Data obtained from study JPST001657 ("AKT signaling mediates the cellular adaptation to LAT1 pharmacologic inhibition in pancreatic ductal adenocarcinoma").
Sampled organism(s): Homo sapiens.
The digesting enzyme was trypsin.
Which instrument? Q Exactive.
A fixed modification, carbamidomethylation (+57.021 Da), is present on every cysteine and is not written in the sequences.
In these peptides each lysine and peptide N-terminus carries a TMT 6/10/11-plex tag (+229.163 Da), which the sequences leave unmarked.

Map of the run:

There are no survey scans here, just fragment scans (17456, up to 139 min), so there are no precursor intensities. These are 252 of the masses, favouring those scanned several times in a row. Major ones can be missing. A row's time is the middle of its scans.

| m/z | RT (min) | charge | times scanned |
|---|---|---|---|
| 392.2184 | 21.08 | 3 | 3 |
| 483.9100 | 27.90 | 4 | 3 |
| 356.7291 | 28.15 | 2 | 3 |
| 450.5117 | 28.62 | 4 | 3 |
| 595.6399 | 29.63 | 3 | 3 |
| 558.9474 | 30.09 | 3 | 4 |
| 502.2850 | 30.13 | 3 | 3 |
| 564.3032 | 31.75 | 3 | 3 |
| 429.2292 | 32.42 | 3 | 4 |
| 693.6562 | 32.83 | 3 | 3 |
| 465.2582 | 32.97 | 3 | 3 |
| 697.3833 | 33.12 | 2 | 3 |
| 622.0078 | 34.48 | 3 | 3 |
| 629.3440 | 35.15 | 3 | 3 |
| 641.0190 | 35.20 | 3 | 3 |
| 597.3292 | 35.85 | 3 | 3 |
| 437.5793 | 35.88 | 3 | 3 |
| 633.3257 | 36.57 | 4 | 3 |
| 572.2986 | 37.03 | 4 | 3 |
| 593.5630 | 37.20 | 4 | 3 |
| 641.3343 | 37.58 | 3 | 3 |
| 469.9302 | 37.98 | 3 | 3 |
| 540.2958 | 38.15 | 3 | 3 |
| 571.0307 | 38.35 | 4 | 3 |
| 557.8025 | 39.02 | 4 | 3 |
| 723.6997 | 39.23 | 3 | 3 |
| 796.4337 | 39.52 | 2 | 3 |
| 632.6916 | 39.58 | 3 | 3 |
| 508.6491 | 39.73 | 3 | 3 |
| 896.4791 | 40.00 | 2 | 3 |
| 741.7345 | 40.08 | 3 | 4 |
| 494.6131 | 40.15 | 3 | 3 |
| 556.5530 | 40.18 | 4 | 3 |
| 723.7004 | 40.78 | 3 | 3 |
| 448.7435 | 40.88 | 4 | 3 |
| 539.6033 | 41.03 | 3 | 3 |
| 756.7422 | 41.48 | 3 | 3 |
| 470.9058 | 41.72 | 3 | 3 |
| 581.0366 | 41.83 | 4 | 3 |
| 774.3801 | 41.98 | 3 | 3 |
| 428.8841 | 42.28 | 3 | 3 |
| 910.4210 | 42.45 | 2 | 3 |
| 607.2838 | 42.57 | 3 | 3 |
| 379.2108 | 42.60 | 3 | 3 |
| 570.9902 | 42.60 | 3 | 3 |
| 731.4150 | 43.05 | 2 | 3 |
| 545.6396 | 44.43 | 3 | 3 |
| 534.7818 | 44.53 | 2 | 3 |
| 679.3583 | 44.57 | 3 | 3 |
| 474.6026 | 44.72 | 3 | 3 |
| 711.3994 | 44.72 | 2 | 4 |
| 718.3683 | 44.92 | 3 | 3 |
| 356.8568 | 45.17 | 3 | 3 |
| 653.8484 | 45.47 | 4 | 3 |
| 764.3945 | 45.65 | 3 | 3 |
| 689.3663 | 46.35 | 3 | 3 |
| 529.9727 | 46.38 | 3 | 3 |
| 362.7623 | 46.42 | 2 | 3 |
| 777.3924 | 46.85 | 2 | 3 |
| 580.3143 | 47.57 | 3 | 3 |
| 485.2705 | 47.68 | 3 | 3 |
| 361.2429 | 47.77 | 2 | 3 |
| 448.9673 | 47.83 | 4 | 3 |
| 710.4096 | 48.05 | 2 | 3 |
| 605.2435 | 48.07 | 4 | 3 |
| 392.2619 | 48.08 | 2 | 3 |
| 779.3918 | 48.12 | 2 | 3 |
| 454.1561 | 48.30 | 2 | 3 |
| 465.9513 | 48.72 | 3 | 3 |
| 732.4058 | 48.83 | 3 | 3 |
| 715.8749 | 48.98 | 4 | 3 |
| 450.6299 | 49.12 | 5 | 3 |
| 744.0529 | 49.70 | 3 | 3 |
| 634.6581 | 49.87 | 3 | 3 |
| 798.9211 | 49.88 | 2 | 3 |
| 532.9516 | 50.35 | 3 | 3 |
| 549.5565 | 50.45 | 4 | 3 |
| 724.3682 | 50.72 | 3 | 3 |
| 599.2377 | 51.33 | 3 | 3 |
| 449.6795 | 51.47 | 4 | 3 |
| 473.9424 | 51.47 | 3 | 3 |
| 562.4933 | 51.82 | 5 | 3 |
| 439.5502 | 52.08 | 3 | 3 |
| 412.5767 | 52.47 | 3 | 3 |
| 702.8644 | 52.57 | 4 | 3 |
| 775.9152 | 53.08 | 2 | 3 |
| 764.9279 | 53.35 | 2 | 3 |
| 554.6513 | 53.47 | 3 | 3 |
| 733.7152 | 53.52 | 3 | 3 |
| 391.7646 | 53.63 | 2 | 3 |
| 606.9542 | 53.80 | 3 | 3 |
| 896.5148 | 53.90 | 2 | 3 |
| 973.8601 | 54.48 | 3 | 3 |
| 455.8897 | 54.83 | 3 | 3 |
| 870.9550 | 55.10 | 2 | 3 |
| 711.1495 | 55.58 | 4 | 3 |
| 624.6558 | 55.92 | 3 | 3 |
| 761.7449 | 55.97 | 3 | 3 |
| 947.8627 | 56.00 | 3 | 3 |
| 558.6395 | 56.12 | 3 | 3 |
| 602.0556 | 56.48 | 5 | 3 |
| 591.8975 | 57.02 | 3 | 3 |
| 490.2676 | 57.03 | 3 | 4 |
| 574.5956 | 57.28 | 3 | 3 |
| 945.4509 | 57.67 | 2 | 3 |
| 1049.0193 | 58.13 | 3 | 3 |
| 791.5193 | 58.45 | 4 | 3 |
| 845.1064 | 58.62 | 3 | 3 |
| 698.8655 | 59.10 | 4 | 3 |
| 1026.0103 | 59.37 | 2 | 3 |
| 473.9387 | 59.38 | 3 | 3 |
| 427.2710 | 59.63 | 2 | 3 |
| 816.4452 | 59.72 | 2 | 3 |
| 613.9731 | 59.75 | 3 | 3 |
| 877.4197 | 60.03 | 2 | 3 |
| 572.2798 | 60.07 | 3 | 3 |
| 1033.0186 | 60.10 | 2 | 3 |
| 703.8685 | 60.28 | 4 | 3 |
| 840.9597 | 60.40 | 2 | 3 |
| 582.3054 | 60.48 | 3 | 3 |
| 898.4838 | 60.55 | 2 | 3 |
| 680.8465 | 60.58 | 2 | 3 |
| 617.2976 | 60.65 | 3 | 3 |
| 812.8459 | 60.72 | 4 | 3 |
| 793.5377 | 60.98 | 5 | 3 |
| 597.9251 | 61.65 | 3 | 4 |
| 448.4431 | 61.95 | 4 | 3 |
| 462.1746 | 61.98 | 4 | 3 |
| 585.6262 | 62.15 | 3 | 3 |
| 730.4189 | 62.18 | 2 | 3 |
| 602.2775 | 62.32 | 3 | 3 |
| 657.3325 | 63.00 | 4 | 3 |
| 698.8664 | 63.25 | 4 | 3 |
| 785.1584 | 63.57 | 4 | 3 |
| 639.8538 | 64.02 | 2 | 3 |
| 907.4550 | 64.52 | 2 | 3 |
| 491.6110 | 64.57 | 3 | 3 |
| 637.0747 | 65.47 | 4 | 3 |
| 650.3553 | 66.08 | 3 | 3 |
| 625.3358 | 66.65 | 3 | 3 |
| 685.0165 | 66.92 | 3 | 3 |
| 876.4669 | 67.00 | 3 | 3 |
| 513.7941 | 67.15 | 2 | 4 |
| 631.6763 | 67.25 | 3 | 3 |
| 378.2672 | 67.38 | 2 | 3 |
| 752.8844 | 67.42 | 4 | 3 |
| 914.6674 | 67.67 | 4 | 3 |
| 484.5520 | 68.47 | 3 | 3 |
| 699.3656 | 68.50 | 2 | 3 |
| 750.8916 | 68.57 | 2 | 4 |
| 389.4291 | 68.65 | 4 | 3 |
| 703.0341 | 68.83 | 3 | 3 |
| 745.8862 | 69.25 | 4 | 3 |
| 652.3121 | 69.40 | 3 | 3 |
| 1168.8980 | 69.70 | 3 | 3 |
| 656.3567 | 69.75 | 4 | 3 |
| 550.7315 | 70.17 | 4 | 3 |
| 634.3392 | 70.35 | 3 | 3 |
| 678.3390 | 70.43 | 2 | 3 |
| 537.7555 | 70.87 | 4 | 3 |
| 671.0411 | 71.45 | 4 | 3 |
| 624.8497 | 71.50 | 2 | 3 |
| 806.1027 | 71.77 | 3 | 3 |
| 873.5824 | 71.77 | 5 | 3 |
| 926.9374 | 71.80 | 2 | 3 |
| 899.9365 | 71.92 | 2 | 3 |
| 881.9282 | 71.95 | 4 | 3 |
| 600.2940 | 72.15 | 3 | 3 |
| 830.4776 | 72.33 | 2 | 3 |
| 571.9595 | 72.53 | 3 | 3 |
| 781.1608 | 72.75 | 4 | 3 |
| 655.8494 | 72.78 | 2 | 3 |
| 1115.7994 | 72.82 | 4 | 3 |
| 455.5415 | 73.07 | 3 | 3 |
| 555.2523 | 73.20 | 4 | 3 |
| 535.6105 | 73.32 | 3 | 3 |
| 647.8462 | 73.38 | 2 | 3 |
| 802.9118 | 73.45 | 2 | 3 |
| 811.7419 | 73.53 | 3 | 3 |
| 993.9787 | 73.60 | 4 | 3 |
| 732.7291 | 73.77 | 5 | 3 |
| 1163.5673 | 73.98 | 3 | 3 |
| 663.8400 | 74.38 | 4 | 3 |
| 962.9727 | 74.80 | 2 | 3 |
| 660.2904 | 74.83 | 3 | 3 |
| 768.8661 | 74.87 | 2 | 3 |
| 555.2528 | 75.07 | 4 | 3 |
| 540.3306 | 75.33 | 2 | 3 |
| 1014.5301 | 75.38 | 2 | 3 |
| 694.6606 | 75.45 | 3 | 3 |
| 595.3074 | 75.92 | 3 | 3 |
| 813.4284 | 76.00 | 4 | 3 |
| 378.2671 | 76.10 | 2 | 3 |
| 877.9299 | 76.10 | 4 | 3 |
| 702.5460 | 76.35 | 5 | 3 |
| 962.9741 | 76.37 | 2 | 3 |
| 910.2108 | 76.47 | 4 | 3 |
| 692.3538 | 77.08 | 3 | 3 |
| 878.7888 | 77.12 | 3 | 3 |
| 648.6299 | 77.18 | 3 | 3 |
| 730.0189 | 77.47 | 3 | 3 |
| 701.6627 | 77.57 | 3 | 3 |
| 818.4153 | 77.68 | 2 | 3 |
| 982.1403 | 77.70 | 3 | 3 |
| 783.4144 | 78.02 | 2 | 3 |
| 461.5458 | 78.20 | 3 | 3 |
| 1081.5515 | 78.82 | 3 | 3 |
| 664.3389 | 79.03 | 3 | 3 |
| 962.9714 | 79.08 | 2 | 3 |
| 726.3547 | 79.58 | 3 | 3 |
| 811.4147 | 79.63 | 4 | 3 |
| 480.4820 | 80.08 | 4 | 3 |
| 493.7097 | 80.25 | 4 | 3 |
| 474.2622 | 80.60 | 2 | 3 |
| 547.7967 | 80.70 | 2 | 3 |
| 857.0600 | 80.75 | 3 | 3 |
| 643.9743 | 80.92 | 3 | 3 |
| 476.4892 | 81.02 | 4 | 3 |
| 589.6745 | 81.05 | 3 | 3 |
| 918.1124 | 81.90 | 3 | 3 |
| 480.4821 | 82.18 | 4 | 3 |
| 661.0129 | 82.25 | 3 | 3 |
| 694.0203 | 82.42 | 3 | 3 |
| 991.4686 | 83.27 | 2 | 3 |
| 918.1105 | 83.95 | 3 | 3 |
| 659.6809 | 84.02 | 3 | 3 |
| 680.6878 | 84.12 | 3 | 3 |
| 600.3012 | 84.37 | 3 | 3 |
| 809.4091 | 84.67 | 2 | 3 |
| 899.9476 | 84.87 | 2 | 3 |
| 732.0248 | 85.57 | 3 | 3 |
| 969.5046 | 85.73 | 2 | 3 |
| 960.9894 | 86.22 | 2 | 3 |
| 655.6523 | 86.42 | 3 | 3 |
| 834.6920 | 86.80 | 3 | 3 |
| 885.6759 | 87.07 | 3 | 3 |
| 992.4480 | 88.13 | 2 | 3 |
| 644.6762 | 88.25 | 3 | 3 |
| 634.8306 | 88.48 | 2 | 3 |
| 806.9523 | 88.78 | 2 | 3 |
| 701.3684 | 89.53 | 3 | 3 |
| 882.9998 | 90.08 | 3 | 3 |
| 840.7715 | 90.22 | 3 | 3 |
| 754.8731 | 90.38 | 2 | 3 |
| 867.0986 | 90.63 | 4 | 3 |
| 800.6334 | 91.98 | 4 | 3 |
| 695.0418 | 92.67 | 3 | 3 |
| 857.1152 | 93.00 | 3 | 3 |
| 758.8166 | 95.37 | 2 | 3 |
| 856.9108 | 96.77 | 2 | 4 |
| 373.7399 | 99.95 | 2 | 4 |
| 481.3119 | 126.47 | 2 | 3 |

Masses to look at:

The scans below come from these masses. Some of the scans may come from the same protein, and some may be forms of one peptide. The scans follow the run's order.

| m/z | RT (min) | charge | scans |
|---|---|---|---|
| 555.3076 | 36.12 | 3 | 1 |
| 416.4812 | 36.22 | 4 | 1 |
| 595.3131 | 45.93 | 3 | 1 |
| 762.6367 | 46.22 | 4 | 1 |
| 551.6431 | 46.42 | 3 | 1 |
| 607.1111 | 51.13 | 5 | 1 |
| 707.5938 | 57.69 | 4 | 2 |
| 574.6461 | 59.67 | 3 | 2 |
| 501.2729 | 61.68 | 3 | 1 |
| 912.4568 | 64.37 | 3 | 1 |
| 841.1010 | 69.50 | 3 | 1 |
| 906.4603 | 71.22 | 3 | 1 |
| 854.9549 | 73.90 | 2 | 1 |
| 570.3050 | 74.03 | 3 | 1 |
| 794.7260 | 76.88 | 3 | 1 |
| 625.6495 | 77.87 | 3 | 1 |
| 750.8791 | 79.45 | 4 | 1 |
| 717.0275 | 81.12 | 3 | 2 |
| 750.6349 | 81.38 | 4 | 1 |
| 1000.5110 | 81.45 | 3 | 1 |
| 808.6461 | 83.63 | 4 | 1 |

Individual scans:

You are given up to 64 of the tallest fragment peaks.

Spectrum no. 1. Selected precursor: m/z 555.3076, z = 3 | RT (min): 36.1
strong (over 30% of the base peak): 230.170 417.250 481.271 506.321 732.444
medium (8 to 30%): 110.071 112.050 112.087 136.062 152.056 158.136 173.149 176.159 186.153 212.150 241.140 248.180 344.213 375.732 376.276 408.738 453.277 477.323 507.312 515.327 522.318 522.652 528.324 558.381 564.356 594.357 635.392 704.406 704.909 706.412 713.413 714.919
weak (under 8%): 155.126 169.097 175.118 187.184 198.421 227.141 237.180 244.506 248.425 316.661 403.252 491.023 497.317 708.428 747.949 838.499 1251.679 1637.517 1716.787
Sequences that fit:
* NHIRT[Phospho]PASTK with an M+1 precursor (0.99)
Source protein: Ankyrin repeat and KH domain-containing protein 1 (ANKHD1, Q8IWZ3)
Fragment ions: 376.276 y1, 477.323 y2, 564.356 y3, 635.392 y4, 732.444 y5, 344.213 b1, 481.271 b2, 241.140 b2++, 594.357 b3, 375.732 b4++, 417.250 b5-H3PO4++, 453.277 a2, 522.318 precursor-H3PO4+++, 110.071 H immonium, 112.087 R-NH3 immonium, 230.170 intact tag, 522.652 precursor-H3PO4+++ iso1

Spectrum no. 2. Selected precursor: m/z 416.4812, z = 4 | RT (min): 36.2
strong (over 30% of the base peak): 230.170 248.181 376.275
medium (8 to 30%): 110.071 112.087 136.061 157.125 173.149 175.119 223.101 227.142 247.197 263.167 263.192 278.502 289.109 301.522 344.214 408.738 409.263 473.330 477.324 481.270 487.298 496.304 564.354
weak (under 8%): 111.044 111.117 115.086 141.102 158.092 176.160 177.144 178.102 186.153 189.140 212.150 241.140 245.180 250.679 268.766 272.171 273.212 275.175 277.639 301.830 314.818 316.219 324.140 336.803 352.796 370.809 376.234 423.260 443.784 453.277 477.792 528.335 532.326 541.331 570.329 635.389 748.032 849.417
Sequences that fit:
* NHIRT[Phospho]PASTK (0.98)
Source protein: Ankyrin repeat and KH domain-containing protein 1 (ANKHD1, Q8IWZ3)
Fragment ions: 376.275 y1, 477.324 y2, 564.354 y3, 635.389 y4, 344.214 b1, 481.270 b2, 241.140 b2++, 316.219 a1, 453.277 a2, 110.071 H immonium, 112.087 R-NH3 immonium, 230.170 intact tag

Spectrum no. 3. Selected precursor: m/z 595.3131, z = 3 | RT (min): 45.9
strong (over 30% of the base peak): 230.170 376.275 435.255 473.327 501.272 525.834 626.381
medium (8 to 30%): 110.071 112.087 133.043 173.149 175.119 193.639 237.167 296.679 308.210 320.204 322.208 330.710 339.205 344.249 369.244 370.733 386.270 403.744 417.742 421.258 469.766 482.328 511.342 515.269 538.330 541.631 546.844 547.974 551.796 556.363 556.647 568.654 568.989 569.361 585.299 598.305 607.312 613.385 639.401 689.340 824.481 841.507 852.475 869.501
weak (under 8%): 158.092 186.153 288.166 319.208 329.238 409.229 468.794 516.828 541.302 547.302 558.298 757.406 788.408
Sequences that fit:
* RISGPECTT[Phospho]PK (0.95)
Source protein: Transcription initiation factor TFIID subunit 3 (TAF3, Q5VWG9)
Fragment ions: 376.275 y1, 473.327 y2, 237.167 y2++, 386.270 b1, 193.639 b1++, 322.208 b4++, 370.733 b5++, 869.501 b6, 435.255 b6++, 515.269 b7++, 556.363 y3-H3PO4, 409.229 y5-H3PO4++, 482.328 b2-NH3, 569.361 b3-NH3, 626.381 b4-NH3, 852.475 b6-NH3, 607.312 b9-H3PO4++, 841.507 a6, 112.087 R-NH3 immonium, 133.043 C(cam) immonium, 230.170 intact tag

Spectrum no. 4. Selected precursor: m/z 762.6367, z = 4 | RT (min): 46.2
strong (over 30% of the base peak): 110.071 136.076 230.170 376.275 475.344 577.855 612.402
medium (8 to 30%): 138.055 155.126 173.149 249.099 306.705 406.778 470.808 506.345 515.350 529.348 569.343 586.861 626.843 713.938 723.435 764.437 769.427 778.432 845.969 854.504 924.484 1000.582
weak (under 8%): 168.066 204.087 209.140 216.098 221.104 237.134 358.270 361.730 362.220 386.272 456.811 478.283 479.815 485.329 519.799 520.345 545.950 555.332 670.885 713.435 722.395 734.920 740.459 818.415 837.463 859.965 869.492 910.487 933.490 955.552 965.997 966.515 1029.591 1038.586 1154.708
Sequences that fit:
* RKSQVN[Deamidated]GEAGS[Phospho]YEM[Oxidation]TNQHVK (0.90)
Source protein: CTD small phosphatase-like protein 2 (CTDSPL2, Q05D32)
Fragment ions: 376.275 y1, 475.344 y2, 612.402 y3, 306.705 y3++, 740.459 y4, 854.504 y5, 955.552 y6, 478.283 y6++, 386.272 b1, 479.815 b4++, 529.348 b5++, 586.861 b6++, 723.435 y4-NH3, 362.220 y4-NH3++, 1038.586 y7-CH4SO, 406.778 b3-H2O++, 470.808 b4-H2O++, 520.345 b5-H2O++, 1154.708 b6-H2O, 577.855 b6-H2O++, 670.885 b8-H2O++, 734.920 b10-H2O++, 778.432 b11-H3PO4++, 818.415 b11-H2O++, 859.965 b12-H3PO4++, 924.484 b13-H3PO4++, 209.140 internal HV-CO, 216.098 internal SQ, 237.134 internal HV, 110.071 H immonium, 136.076 Y immonium, 230.170 intact tag

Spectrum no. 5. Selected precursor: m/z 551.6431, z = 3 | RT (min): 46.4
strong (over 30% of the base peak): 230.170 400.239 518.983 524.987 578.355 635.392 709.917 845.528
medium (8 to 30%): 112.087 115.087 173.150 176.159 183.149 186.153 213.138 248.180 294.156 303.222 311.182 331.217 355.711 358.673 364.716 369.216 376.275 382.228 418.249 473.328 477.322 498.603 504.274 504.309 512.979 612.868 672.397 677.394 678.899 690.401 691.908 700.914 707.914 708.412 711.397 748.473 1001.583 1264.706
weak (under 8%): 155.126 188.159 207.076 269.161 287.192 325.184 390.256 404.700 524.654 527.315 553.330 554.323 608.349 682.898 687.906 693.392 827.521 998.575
Sequences that fit:
* TS[Phospho]PGRPLGTTK (0.99)
Source protein: UPF0461 protein C5orf24 (C5orf24, Q7Z6I8)
Fragment ions: 376.275 y1, 477.322 y2, 635.392 y4, 748.473 y5, 845.528 y6, 578.355 y9++, 331.217 b1, 404.700 b5++, 827.521 y6-H2O, 612.868 y10-H3PO4++, 400.239 b2-H3PO4, 355.711 b5-H3PO4++, 303.222 a1, 518.983 precursor-H3PO4+++, 311.182 internal PGR, 112.087 R-NH3 immonium, 230.170 intact tag

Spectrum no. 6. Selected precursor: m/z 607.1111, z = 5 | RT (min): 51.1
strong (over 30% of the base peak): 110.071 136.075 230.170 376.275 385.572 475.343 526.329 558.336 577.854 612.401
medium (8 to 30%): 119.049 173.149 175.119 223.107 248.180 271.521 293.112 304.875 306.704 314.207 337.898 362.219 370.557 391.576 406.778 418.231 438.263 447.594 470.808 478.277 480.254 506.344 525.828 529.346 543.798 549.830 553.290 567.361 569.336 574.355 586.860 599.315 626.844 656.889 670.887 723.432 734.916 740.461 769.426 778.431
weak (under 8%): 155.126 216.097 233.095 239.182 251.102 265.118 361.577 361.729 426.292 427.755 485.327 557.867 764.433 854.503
Relative to scan 4, the neutral mass is about 16.00 Da lighter. The peaks in common include that scan's b6++, y1, y2, y3, y3++, y4, y5 and y6++.
Sequences that fit:
* RKSQVN[Deamidated]GEAGS[Phospho]YEMTNQHVK (0.85)
Source protein: CTD small phosphatase-like protein 2 (CTDSPL2, Q05D32)
Fragment ions: 376.275 y1, 475.343 y2, 612.401 y3, 306.704 y3++, 740.461 y4, 854.503 y5, 427.755 y5++, 478.277 y6++, 543.798 y7++, 529.346 b5++, 586.860 b6++, 391.576 b6+++, 723.432 y4-NH3, 362.219 y4-NH3++, 599.315 y8-H2O++, 406.778 b3-H2O++, 470.808 b4-H2O++, 577.854 b6-H2O++, 670.887 b8-H2O++, 734.916 b10-H2O++, 778.431 b11-H3PO4++, 216.097 internal SQ, 233.095 internal MT, 265.118 internal YE-CO, 293.112 internal YE, 110.071 H immonium, 136.075 Y immonium, 230.170 intact tag

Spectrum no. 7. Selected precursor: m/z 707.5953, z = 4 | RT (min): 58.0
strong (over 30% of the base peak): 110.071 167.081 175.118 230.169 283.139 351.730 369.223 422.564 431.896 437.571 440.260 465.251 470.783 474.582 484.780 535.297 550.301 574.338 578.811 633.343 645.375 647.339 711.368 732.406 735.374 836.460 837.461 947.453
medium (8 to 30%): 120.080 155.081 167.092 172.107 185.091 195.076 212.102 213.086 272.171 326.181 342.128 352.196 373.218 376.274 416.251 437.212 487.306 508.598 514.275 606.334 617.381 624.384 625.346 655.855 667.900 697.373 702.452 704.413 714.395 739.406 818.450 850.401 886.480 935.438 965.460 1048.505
Sequences that fit:
* KDEHMGHQFLTPDEAPS[Phospho]PPR (0.99)
Source protein: Palmitoyltransferase ZDHHC14 (ZDHHC14, Q8IZN3)
Fragment ions: 175.118 y1, 272.171 y2, 369.223 y3, 702.452 b2, 351.730 b2++, 416.251 b3++, 484.780 b4++, 550.301 b5++, 578.811 b6++, 647.339 b7++, 431.896 b7+++, 711.368 b8++, 474.582 b8+++, 352.196 y3-NH3, 535.297 y5-H3PO4, 606.334 y6-H3PO4, 735.374 y7-H3PO4, 850.401 y8-H3PO4, 947.453 y9-H3PO4, 1048.505 y10-H3PO4, 185.091 internal PD-CO, 213.086 internal PD, 342.128 internal PDE, 110.071 H immonium, 120.080 F immonium, 230.169 intact tag

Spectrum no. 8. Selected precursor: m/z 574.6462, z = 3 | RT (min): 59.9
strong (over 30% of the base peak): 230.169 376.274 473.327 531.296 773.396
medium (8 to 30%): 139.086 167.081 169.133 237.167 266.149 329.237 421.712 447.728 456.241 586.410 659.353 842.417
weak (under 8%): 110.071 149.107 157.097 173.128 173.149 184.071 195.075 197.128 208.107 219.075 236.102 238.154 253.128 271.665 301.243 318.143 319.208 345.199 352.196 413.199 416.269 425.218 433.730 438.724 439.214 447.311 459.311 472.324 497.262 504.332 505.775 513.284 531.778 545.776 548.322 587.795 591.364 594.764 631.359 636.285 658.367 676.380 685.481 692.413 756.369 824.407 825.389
Sequences that fit:
* VSDQNS[Phospho]PVLPK (0.99)
Source protein: Ubiquitin carboxyl-terminal hydrolase 24 (USP24, Q9UPU5)
Fragment ions: 376.274 y1, 473.327 y2, 237.167 y2++, 586.410 y3, 685.481 y4, 329.237 b1, 416.269 b2, 531.296 b3, 659.353 b4, 773.396 b5, 513.284 b3-H2O, 756.369 b5-NH3, 842.417 b6-H3PO4, 301.243 a1, 631.359 a4, 169.133 internal PV-CO, 197.128 internal PV, 230.169 intact tag

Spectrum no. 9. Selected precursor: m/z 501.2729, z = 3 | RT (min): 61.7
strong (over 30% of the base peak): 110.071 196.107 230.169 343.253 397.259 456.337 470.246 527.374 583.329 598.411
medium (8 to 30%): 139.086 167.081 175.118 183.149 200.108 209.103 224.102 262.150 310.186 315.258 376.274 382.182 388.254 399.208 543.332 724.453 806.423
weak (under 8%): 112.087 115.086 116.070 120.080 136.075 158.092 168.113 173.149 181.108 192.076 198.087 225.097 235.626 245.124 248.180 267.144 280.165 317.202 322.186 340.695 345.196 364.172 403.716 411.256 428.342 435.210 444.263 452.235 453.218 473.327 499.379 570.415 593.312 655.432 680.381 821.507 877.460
Sequences that fit:
* LLAAGS[Phospho]PLAHSR (0.99)
Source protein: Palmitoyltransferase ZDHHC14 (ZDHHC14, Q8IZN3)
Fragment ions: 175.118 y1, 262.150 y2, 399.208 y3, 200.108 y3++, 470.246 y4, 235.626 y4++, 583.329 y5, 680.381 y6, 340.695 y6++, 343.253 b1, 456.337 b2, 527.374 b3, 598.411 b4, 655.432 b5, 158.092 y1-NH3, 245.124 y2-NH3, 382.182 y3-NH3, 452.235 y4-H2O, 453.218 y4-NH3, 806.423 y8-H3PO4, 403.716 y8-H3PO4++, 877.460 y9-H3PO4, 724.453 b6-H3PO4, 821.507 b7-H3PO4, 315.258 a1, 428.342 a2, 499.379 a3, 570.415 a4, 181.108 internal AH-CO, 209.103 internal AH, 225.097 internal HS, 322.186 internal LAH, 110.071 H immonium, 112.087 R-NH3 immonium, 230.169 intact tag

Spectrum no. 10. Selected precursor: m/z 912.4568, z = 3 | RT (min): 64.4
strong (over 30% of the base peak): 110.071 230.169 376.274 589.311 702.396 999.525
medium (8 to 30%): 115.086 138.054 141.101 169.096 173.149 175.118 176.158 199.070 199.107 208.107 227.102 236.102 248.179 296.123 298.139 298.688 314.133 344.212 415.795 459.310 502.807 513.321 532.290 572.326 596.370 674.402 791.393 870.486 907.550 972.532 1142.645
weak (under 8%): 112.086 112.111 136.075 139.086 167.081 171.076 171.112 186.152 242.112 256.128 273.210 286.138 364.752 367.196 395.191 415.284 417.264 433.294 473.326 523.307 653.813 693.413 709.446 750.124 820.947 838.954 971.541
Sequences that fit:
* NTSGLPAEPESVSS[Phospho]PPTLHM[Oxidation]K with an M+2 precursor (0.45)
* NTSGLPAEPESVS[Phospho]SPPTLHM[Oxidation]K with an M+2 precursor (0.20)
* NTSGLPAEPES[Phospho]VSSPPTLHM[Oxidation]K with an M+2 precursor (0.15)
Source protein: MAX gene-associated protein (MGA, Q8IWI9)
Fragment ions, taking the likeliest candidate: 376.274 y1, 523.307 y2, 971.541 y6, 344.212 b1, 532.290 b3, 589.311 b4, 702.396 b5, 870.486 b7, 999.525 b8, 459.310 y2-CH4SO, 596.370 y3-CH4SO, 907.550 y6-CH4SO, 417.264 a2, 674.402 a5, 296.123 internal PES-H2O, 298.139 internal PAE, 314.133 internal PES, 395.191 internal PAEP, 110.071 H immonium, 230.169 intact tag

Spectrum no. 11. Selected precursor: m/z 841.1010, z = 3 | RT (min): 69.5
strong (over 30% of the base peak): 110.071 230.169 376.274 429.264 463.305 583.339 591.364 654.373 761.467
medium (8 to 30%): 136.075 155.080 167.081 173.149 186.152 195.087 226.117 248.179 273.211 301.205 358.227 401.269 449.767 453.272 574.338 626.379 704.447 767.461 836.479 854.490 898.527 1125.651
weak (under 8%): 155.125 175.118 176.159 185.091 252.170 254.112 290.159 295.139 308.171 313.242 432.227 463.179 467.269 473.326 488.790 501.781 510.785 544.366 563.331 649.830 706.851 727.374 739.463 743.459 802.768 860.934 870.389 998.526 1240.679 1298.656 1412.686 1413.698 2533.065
Sequences that fit:
* AGAPGALS[Phospho]PSYDGGLHGLQSK (0.60)
* AGAPGALSPS[Phospho]YDGGLHGLQSK (0.40)
Source protein: Isoform E47 of Transcription factor E2-alpha (TCF3, P15923-2) (or a close relative)
Fragment ions, taking the likeliest candidate: 376.274 y1, 463.305 y2, 591.364 y3, 704.447 y4, 761.467 y5, 898.527 y6, 449.767 y6++, 1125.651 y9, 563.331 y9++, 1240.679 y10, 301.205 b1, 358.227 b2, 429.264 b3, 583.339 b5, 654.373 b6, 767.461 b7, 574.338 y3-NH3, 743.459 y5-H2O, 836.479 b8-H3PO4, 1298.656 b12-H3PO4, 1412.686 b14-H3PO4, 273.211 a1, 401.269 a3, 626.379 a6, 739.463 a7, 155.080 internal PG, 167.081 internal PS-H2O, 185.091 internal PS, 195.087 internal HG, 226.117 internal GAP, 308.171 internal GLH, 463.179 internal PSYD, 110.071 H immonium, 136.075 Y immonium, 230.169 intact tag, 1413.698 b14-H3PO4 iso1

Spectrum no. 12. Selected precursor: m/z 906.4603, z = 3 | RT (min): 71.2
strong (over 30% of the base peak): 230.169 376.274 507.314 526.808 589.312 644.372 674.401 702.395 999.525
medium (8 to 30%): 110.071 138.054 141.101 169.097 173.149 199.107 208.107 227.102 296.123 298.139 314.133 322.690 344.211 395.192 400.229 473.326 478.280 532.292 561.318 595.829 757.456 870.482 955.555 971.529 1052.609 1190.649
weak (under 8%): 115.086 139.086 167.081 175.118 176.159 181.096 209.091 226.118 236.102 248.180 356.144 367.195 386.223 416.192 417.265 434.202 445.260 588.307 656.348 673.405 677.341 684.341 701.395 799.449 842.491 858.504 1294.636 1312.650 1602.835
Sequences that fit:
* NTSGLPAEPESVSS[Phospho]PPTLHMK (0.95)
Source protein: MAX gene-associated protein (MGA, Q8IWI9)
Fragment ions: 376.274 y1, 507.314 y2, 644.372 y3, 322.690 y3++, 757.456 y4, 858.504 y5, 955.555 y6, 478.280 y6++, 1052.609 y7, 526.808 y7++, 344.211 b1, 445.260 b2, 532.292 b3, 589.312 b4, 702.395 b5, 799.449 b6, 870.482 b7, 999.525 b8, 1312.650 b11, 561.318 y8-H3PO4++, 1294.636 b11-H2O, 417.265 a2, 674.401 a5, 842.491 a7, 971.529 a8, 141.101 internal PA-CO, 169.097 internal PA, 181.096 internal PT-H2O, 199.107 internal PT, 209.091 internal EP-H2O, 227.102 internal EP, 296.123 internal PES-H2O, 298.139 internal PAE, 314.133 internal PES, 356.144 internal EPE, 395.192 internal PAEP, 677.341 internal PPTLHM, 110.071 H immonium, 230.169 intact tag

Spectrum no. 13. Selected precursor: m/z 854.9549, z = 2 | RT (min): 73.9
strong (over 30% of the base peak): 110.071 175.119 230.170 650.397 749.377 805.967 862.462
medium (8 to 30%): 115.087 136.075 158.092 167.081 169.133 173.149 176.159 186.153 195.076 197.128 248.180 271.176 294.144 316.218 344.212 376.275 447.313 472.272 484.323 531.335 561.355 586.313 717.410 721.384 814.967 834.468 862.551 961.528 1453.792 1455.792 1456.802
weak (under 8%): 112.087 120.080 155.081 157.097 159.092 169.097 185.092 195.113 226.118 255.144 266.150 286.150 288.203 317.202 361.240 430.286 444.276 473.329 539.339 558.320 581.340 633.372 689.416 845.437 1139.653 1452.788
Sequences that fit:
* NQNYLVPS[Phospho]PVLR (0.99)
Source protein: Zinc finger protein 639 (ZNF639, Q9UID6)
Fragment ions: 175.119 y1, 288.203 y2, 484.323 y4, 344.212 b1, 472.272 b2, 586.313 b3, 749.377 b4, 862.462 b5, 961.528 b6, 158.092 y1-NH3, 271.176 y2-NH3, 650.397 y6-H3PO4, 862.551 y8-H3PO4, 1139.653 y10-H3PO4, 845.437 b5-NH3, 316.218 a1, 444.276 a2, 558.320 a3, 721.384 a4, 834.468 a5, 805.967 precursor-H3PO4++, 169.133 internal VP-CO, 197.128 internal VP, 112.087 R-NH3 immonium, 136.075 Y immonium, 230.170 intact tag

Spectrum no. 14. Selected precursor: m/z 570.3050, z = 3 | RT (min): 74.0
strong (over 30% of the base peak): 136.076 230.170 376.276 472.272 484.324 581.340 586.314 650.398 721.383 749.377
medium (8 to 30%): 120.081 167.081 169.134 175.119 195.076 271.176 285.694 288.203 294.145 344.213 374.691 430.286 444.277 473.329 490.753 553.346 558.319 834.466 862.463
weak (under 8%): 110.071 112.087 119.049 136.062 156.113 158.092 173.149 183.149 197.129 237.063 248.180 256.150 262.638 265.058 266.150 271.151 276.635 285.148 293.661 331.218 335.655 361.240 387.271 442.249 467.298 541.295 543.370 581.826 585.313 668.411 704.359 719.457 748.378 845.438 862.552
Same neutral mass as scan 13, in a different charge state and at about the same time. Shared peaks include that scan's b1, b2, b3, b4, b5, y1, y2 and y4.
Sequences that fit:
* NQNYLVPS[Phospho]PVLR (0.99)
Source protein: Zinc finger protein 639 (ZNF639, Q9UID6)
Fragment ions: 175.119 y1, 288.203 y2, 387.271 y3, 484.324 y4, 748.378 y6, 374.691 y6++, 344.213 b1, 472.272 b2, 586.314 b3, 749.377 b4, 862.463 b5, 158.092 y1-NH3, 271.176 y2-NH3, 467.298 y4-NH3, 553.346 y5-H3PO4, 650.398 y6-H3PO4, 862.552 y8-H3PO4, 845.438 b5-NH3, 444.277 a2, 558.319 a3, 721.383 a4, 834.466 a5, 169.134 internal VP-CO, 197.129 internal VP, 237.063 internal PS[Phospho]-CO, 265.058 internal PS[Phospho], 112.087 R-NH3 immonium, 136.076 Y immonium, 230.170 intact tag

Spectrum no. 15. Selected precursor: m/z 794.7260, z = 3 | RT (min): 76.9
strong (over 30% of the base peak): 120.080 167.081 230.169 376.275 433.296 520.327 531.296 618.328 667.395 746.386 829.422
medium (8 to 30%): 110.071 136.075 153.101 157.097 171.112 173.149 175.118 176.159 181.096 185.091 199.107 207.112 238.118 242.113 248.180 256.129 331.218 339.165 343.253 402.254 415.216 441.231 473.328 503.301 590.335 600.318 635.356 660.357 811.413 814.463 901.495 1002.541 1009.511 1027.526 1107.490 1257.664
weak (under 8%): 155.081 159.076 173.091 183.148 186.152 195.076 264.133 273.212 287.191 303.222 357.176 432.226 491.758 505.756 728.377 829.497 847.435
Sequences that fit:
* TAESQTPT[Phospho]PSATSFFSGK (0.65)
* TAESQT[Phospho]PTPSATSFFSGK (0.35)
Source protein: Double-stranded RNA-specific adenosine deaminase (ADAR, P55265)
Fragment ions, taking the likeliest candidate: 376.275 y1, 433.296 y2, 520.327 y3, 667.395 y4, 814.463 y5, 901.495 y6, 1002.541 y7, 1257.664 y10, 331.218 b1, 402.254 b2, 531.296 b3, 618.328 b4, 746.386 b5, 847.435 b6, 600.318 b4-H2O, 728.377 b5-H2O, 829.422 b6-H2O, 1027.526 b8-H3PO4, 1107.490 b8-H2O, 303.222 a1, 503.301 a3, 590.335 a4, 155.081 internal AT-H2O, 157.097 internal PS-CO, 159.076 internal SA, 167.081 internal PS-H2O, 171.112 internal TP-CO, 173.091 internal AT, 181.096 internal TP-H2O, 185.091 internal PS, 199.107 internal TP, 238.118 internal PSA-H2O, 256.129 internal PSA, 357.176 internal PSAT, 120.080 F immonium, 230.169 intact tag

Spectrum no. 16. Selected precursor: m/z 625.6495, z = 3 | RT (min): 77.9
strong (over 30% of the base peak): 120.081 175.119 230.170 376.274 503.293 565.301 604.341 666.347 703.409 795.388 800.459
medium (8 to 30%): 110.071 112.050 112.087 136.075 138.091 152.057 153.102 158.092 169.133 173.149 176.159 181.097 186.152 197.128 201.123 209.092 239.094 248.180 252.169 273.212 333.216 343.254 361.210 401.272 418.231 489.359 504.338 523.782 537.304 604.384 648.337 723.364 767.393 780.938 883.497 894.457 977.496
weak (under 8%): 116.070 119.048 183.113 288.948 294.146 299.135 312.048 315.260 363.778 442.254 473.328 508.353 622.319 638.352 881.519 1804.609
Sequences that fit:
* MGFTEVT[Phospho]PVTGASLR (0.99)
Source protein: Double-stranded RNA-specific adenosine deaminase (ADAR, P55265)
Fragment ions: 175.119 y1, 503.293 y5, 604.341 y6, 703.409 y7, 800.459 y8, 361.210 b1, 418.231 b2, 565.301 b3, 666.347 b4, 795.388 b5, 894.457 b6, 158.092 y1-NH3, 883.497 y9-H3PO4, 442.254 y9-H3PO4++, 648.337 b4-H2O, 977.496 b7-H3PO4, 333.216 a1, 537.304 a3, 638.352 a4, 767.393 a5, 169.133 internal PV-CO, 183.113 internal VT-H2O, 197.128 internal PV, 201.123 internal VT, 112.087 R-NH3 immonium, 120.081 F immonium, 230.170 intact tag

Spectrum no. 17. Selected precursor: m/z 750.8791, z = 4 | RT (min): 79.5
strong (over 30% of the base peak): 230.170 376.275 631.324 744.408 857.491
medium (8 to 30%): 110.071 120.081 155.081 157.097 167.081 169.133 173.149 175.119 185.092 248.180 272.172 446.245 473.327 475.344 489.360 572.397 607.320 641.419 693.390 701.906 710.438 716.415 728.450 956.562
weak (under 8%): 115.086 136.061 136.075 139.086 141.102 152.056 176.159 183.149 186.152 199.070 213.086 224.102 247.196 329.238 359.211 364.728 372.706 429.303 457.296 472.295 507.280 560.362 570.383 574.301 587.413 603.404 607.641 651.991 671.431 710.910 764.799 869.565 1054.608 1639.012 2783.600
Sequences that fit:
* TDQGILVTNQDACALASSVSS[Phospho]PVK with an M+1 precursor (0.85)
Source protein: MAX gene-associated protein (MGA, Q8IWI9)
Fragment ions: 376.275 y1, 475.344 y2, 572.397 y3, 446.245 b2, 574.301 b3, 631.324 b4, 744.408 b5, 857.491 b6, 956.562 b7, 641.419 y4-H3PO4, 728.450 y5-H3PO4, 364.728 y5-H3PO4++, 716.415 a5, 230.170 intact tag

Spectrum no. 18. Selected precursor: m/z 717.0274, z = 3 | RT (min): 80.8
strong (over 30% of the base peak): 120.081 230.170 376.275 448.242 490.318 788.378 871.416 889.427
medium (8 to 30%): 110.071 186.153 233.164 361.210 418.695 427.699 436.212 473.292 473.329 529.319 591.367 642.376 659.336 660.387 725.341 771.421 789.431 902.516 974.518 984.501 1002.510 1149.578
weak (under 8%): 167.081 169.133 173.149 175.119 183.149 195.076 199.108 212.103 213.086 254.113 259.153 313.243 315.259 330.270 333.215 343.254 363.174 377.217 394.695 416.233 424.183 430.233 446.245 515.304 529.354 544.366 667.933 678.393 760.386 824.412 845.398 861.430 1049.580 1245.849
Sequences that fit:
* MSPNETLFLES[Phospho]TNK (0.95)
Source protein: Ras-related GTP-binding protein C (RRAGC, Q9HB90) (or a close relative)
Fragment ions: 376.275 y1, 490.318 y2, 591.367 y3, 361.210 b1, 448.242 b2, 659.336 b4, 788.378 b5, 889.427 b6, 1002.510 b7, 1149.578 b8, 473.292 y2-NH3, 660.387 y4-H3PO4, 789.431 y5-H3PO4, 902.516 y6-H3PO4, 1049.580 y7-H3PO4, 430.233 b2-H2O, 871.416 b6-H2O, 984.501 b7-H2O, 333.215 a1, 760.386 a5, 861.430 a6, 974.518 a7, 212.103 internal PN, 120.081 F immonium, 230.170 intact tag

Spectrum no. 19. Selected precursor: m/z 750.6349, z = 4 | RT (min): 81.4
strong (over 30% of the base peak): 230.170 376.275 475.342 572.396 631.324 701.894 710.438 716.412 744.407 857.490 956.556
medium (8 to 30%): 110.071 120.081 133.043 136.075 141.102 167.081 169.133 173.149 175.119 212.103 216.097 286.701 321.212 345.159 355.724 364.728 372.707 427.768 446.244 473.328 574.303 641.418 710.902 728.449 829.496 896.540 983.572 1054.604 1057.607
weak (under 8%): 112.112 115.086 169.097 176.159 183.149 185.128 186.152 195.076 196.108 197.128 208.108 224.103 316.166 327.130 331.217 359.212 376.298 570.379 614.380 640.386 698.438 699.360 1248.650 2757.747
Sequences that fit:
* TDQGILVTNQDACALASSVSS[Phospho]PVK (0.99)
Source protein: MAX gene-associated protein (MGA, Q8IWI9)
Fragment ions: 376.275 y1, 475.342 y2, 572.396 y3, 286.701 y3++, 331.217 b1, 446.244 b2, 574.303 b3, 631.324 b4, 744.407 b5, 857.490 b6, 956.556 b7, 1057.607 b8, 641.418 y4-H3PO4, 321.212 y4-H3PO4++, 728.449 y5-H3PO4, 364.728 y5-H3PO4++, 716.412 a5, 829.496 a6, 169.133 internal PV-CO, 185.128 internal AL, 197.128 internal PV, 216.097 internal TN, 345.159 internal CAL, 133.043 C(cam) immonium, 230.170 intact tag

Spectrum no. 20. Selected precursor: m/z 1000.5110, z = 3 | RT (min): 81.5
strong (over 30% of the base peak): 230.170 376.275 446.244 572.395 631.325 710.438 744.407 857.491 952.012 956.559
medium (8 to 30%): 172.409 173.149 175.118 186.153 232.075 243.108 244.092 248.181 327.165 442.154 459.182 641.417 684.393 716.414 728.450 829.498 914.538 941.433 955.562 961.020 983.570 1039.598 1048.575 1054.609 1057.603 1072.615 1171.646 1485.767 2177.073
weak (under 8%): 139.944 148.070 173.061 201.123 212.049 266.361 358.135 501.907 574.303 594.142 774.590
Same neutral mass as scan 19, in a different charge state and at about the same time. Shared peaks include that scan's b3, b4, b5, b6, b7, b8, y1 and y3.
Sequences that fit:
* TDQGILVTNQDACALASSVSS[Phospho]PVK (0.98)
Source protein: MAX gene-associated protein (MGA, Q8IWI9)
Fragment ions: 376.275 y1, 572.395 y3, 446.244 b2, 574.303 b3, 631.325 b4, 744.407 b5, 857.491 b6, 956.559 b7, 1057.603 b8, 1171.646 b9, 1485.767 b12, 641.417 y4-H3PO4, 728.450 y5-H3PO4, 1072.615 y9-H3PO4, 1039.598 b8-H2O, 716.414 a5, 829.498 a6, 201.123 internal VT, 232.075 internal AC, 243.108 internal NQ, 244.092 internal DQ, 358.135 internal NQD, 459.182 internal TNQD, 230.170 intact tag

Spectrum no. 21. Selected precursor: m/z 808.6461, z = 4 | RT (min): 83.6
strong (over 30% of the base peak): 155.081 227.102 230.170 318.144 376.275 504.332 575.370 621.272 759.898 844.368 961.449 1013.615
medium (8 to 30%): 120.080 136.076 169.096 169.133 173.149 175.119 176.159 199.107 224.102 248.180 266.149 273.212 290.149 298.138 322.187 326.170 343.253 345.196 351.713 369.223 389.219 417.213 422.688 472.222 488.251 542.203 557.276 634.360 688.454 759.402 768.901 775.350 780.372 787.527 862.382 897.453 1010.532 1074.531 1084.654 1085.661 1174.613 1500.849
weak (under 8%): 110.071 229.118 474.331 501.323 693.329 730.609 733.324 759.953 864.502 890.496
Sequences that fit:
* M[Oxidation]EDPGSVLSTACGT[Phospho]PGYVAPEVLAQK (0.50)
* M[Oxidation]EDPGSVLS[Phospho]TACGTPGYVAPEVLAQK (0.25)
* M[Oxidation]EDPGSVLST[Phospho]ACGTPGYVAPEVLAQK (0.20)
Source protein: Calcium/calmodulin-dependent protein kinase type 1 (CAMK1, Q14012)
Fragment ions, taking the likeliest candidate: 376.275 y1, 504.332 y2, 575.370 y3, 688.454 y4, 787.527 y5, 1013.615 y7, 1084.654 y8, 1500.849 y12, 621.272 b3, 775.350 b5, 862.382 b6, 961.449 b7, 1074.531 b8, 557.276 b3-CH4SO, 844.368 b6-H2O, 897.453 b7-CH4SO, 1010.532 b8-CH4SO, 298.138 internal APE, 318.144 internal PGY, 326.170 internal PEV, 417.213 internal PGYV, 488.251 internal PGYVA, 136.076 Y immonium, 230.170 intact tag, 1085.661 y8 iso1

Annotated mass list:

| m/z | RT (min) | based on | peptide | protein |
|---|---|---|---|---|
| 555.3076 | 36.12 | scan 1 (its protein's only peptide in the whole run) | NHIRT[Phospho]PASTK with an M+1 precursor | ANKHD1 (rests on one peptide) |
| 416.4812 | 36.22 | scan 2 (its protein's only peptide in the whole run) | NHIRT[Phospho]PASTK | ANKHD1 (rests on one peptide) |
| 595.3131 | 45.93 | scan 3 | RISGPECTT[Phospho]PK | TAF3 |
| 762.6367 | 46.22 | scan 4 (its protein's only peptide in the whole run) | RKSQVN[Deamidated]GEAGS[Phospho]YEM[Oxidation]TNQHVK | CTDSPL2 (rests on one peptide) |
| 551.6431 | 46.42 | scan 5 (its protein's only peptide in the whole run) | TS[Phospho]PGRPLGTTK | C5orf24 (rests on one peptide) |
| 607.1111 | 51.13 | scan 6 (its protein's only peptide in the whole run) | RKSQVN[Deamidated]GEAGS[Phospho]YEMTNQHVK | CTDSPL2 (rests on one peptide) |
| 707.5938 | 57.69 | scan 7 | KDEHMGHQFLTPDEAPS[Phospho]PPR | ZDHHC14 |
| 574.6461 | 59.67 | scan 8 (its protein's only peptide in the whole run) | VSDQNS[Phospho]PVLPK | USP24 (rests on one peptide) |
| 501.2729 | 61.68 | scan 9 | LLAAGS[Phospho]PLAHSR | ZDHHC14 |
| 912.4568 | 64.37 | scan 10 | NTSGLPAEPESVSS[Phospho]PPTLHM[Oxidation]K with an M+2 precursor (site uncertain) | MGA |
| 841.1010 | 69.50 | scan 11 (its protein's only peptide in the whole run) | AGAPGALS[Phospho]PSYDGGLHGLQSK (site uncertain) | TCF3 (or a close relative) (rests on one peptide) |
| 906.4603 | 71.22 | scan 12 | NTSGLPAEPESVSS[Phospho]PPTLHMK | MGA |
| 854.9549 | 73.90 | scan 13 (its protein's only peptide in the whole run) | NQNYLVPS[Phospho]PVLR | ZNF639 (rests on one peptide) |
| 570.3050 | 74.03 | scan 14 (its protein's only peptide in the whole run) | NQNYLVPS[Phospho]PVLR | ZNF639 (rests on one peptide) |
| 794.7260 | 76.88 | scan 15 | TAESQTPT[Phospho]PSATSFFSGK (site uncertain) | ADAR |
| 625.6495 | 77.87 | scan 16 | MGFTEVT[Phospho]PVTGASLR | ADAR |
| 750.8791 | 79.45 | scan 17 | TDQGILVTNQDACALASSVSS[Phospho]PVK with an M+1 precursor | MGA |
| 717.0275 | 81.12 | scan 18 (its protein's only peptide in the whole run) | MSPNETLFLES[Phospho]TNK | RRAGC (or a close relative) (rests on one peptide) |
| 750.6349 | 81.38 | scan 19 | TDQGILVTNQDACALASSVSS[Phospho]PVK | MGA |
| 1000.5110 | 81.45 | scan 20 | TDQGILVTNQDACALASSVSS[Phospho]PVK | MGA |
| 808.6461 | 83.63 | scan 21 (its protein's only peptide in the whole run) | M[Oxidation]EDPGSVLSTACGT[Phospho]PGYVAPEVLAQK (site uncertain) | CAMK1 (rests on one peptide) |

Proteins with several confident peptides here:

- Scans 7 and 9: 2 peptides of Palmitoyltransferase ZDHHC14 (ZDHHC14, Q8IZN3). These scans cover residues 430-461 of its 488 residues.
- Scans 10, 12, 17, 19 and 20: 2 peptides of MAX gene-associated protein (MGA, Q8IWI9). These scans cover residues 36-59 and 2950-2970 of its 3065 residues.
- Scans 15 and 16: 2 peptides of Double-stranded RNA-specific adenosine deaminase (ADAR, P55265). These scans cover residues 596-613 and 802-816 of its 1226 residues.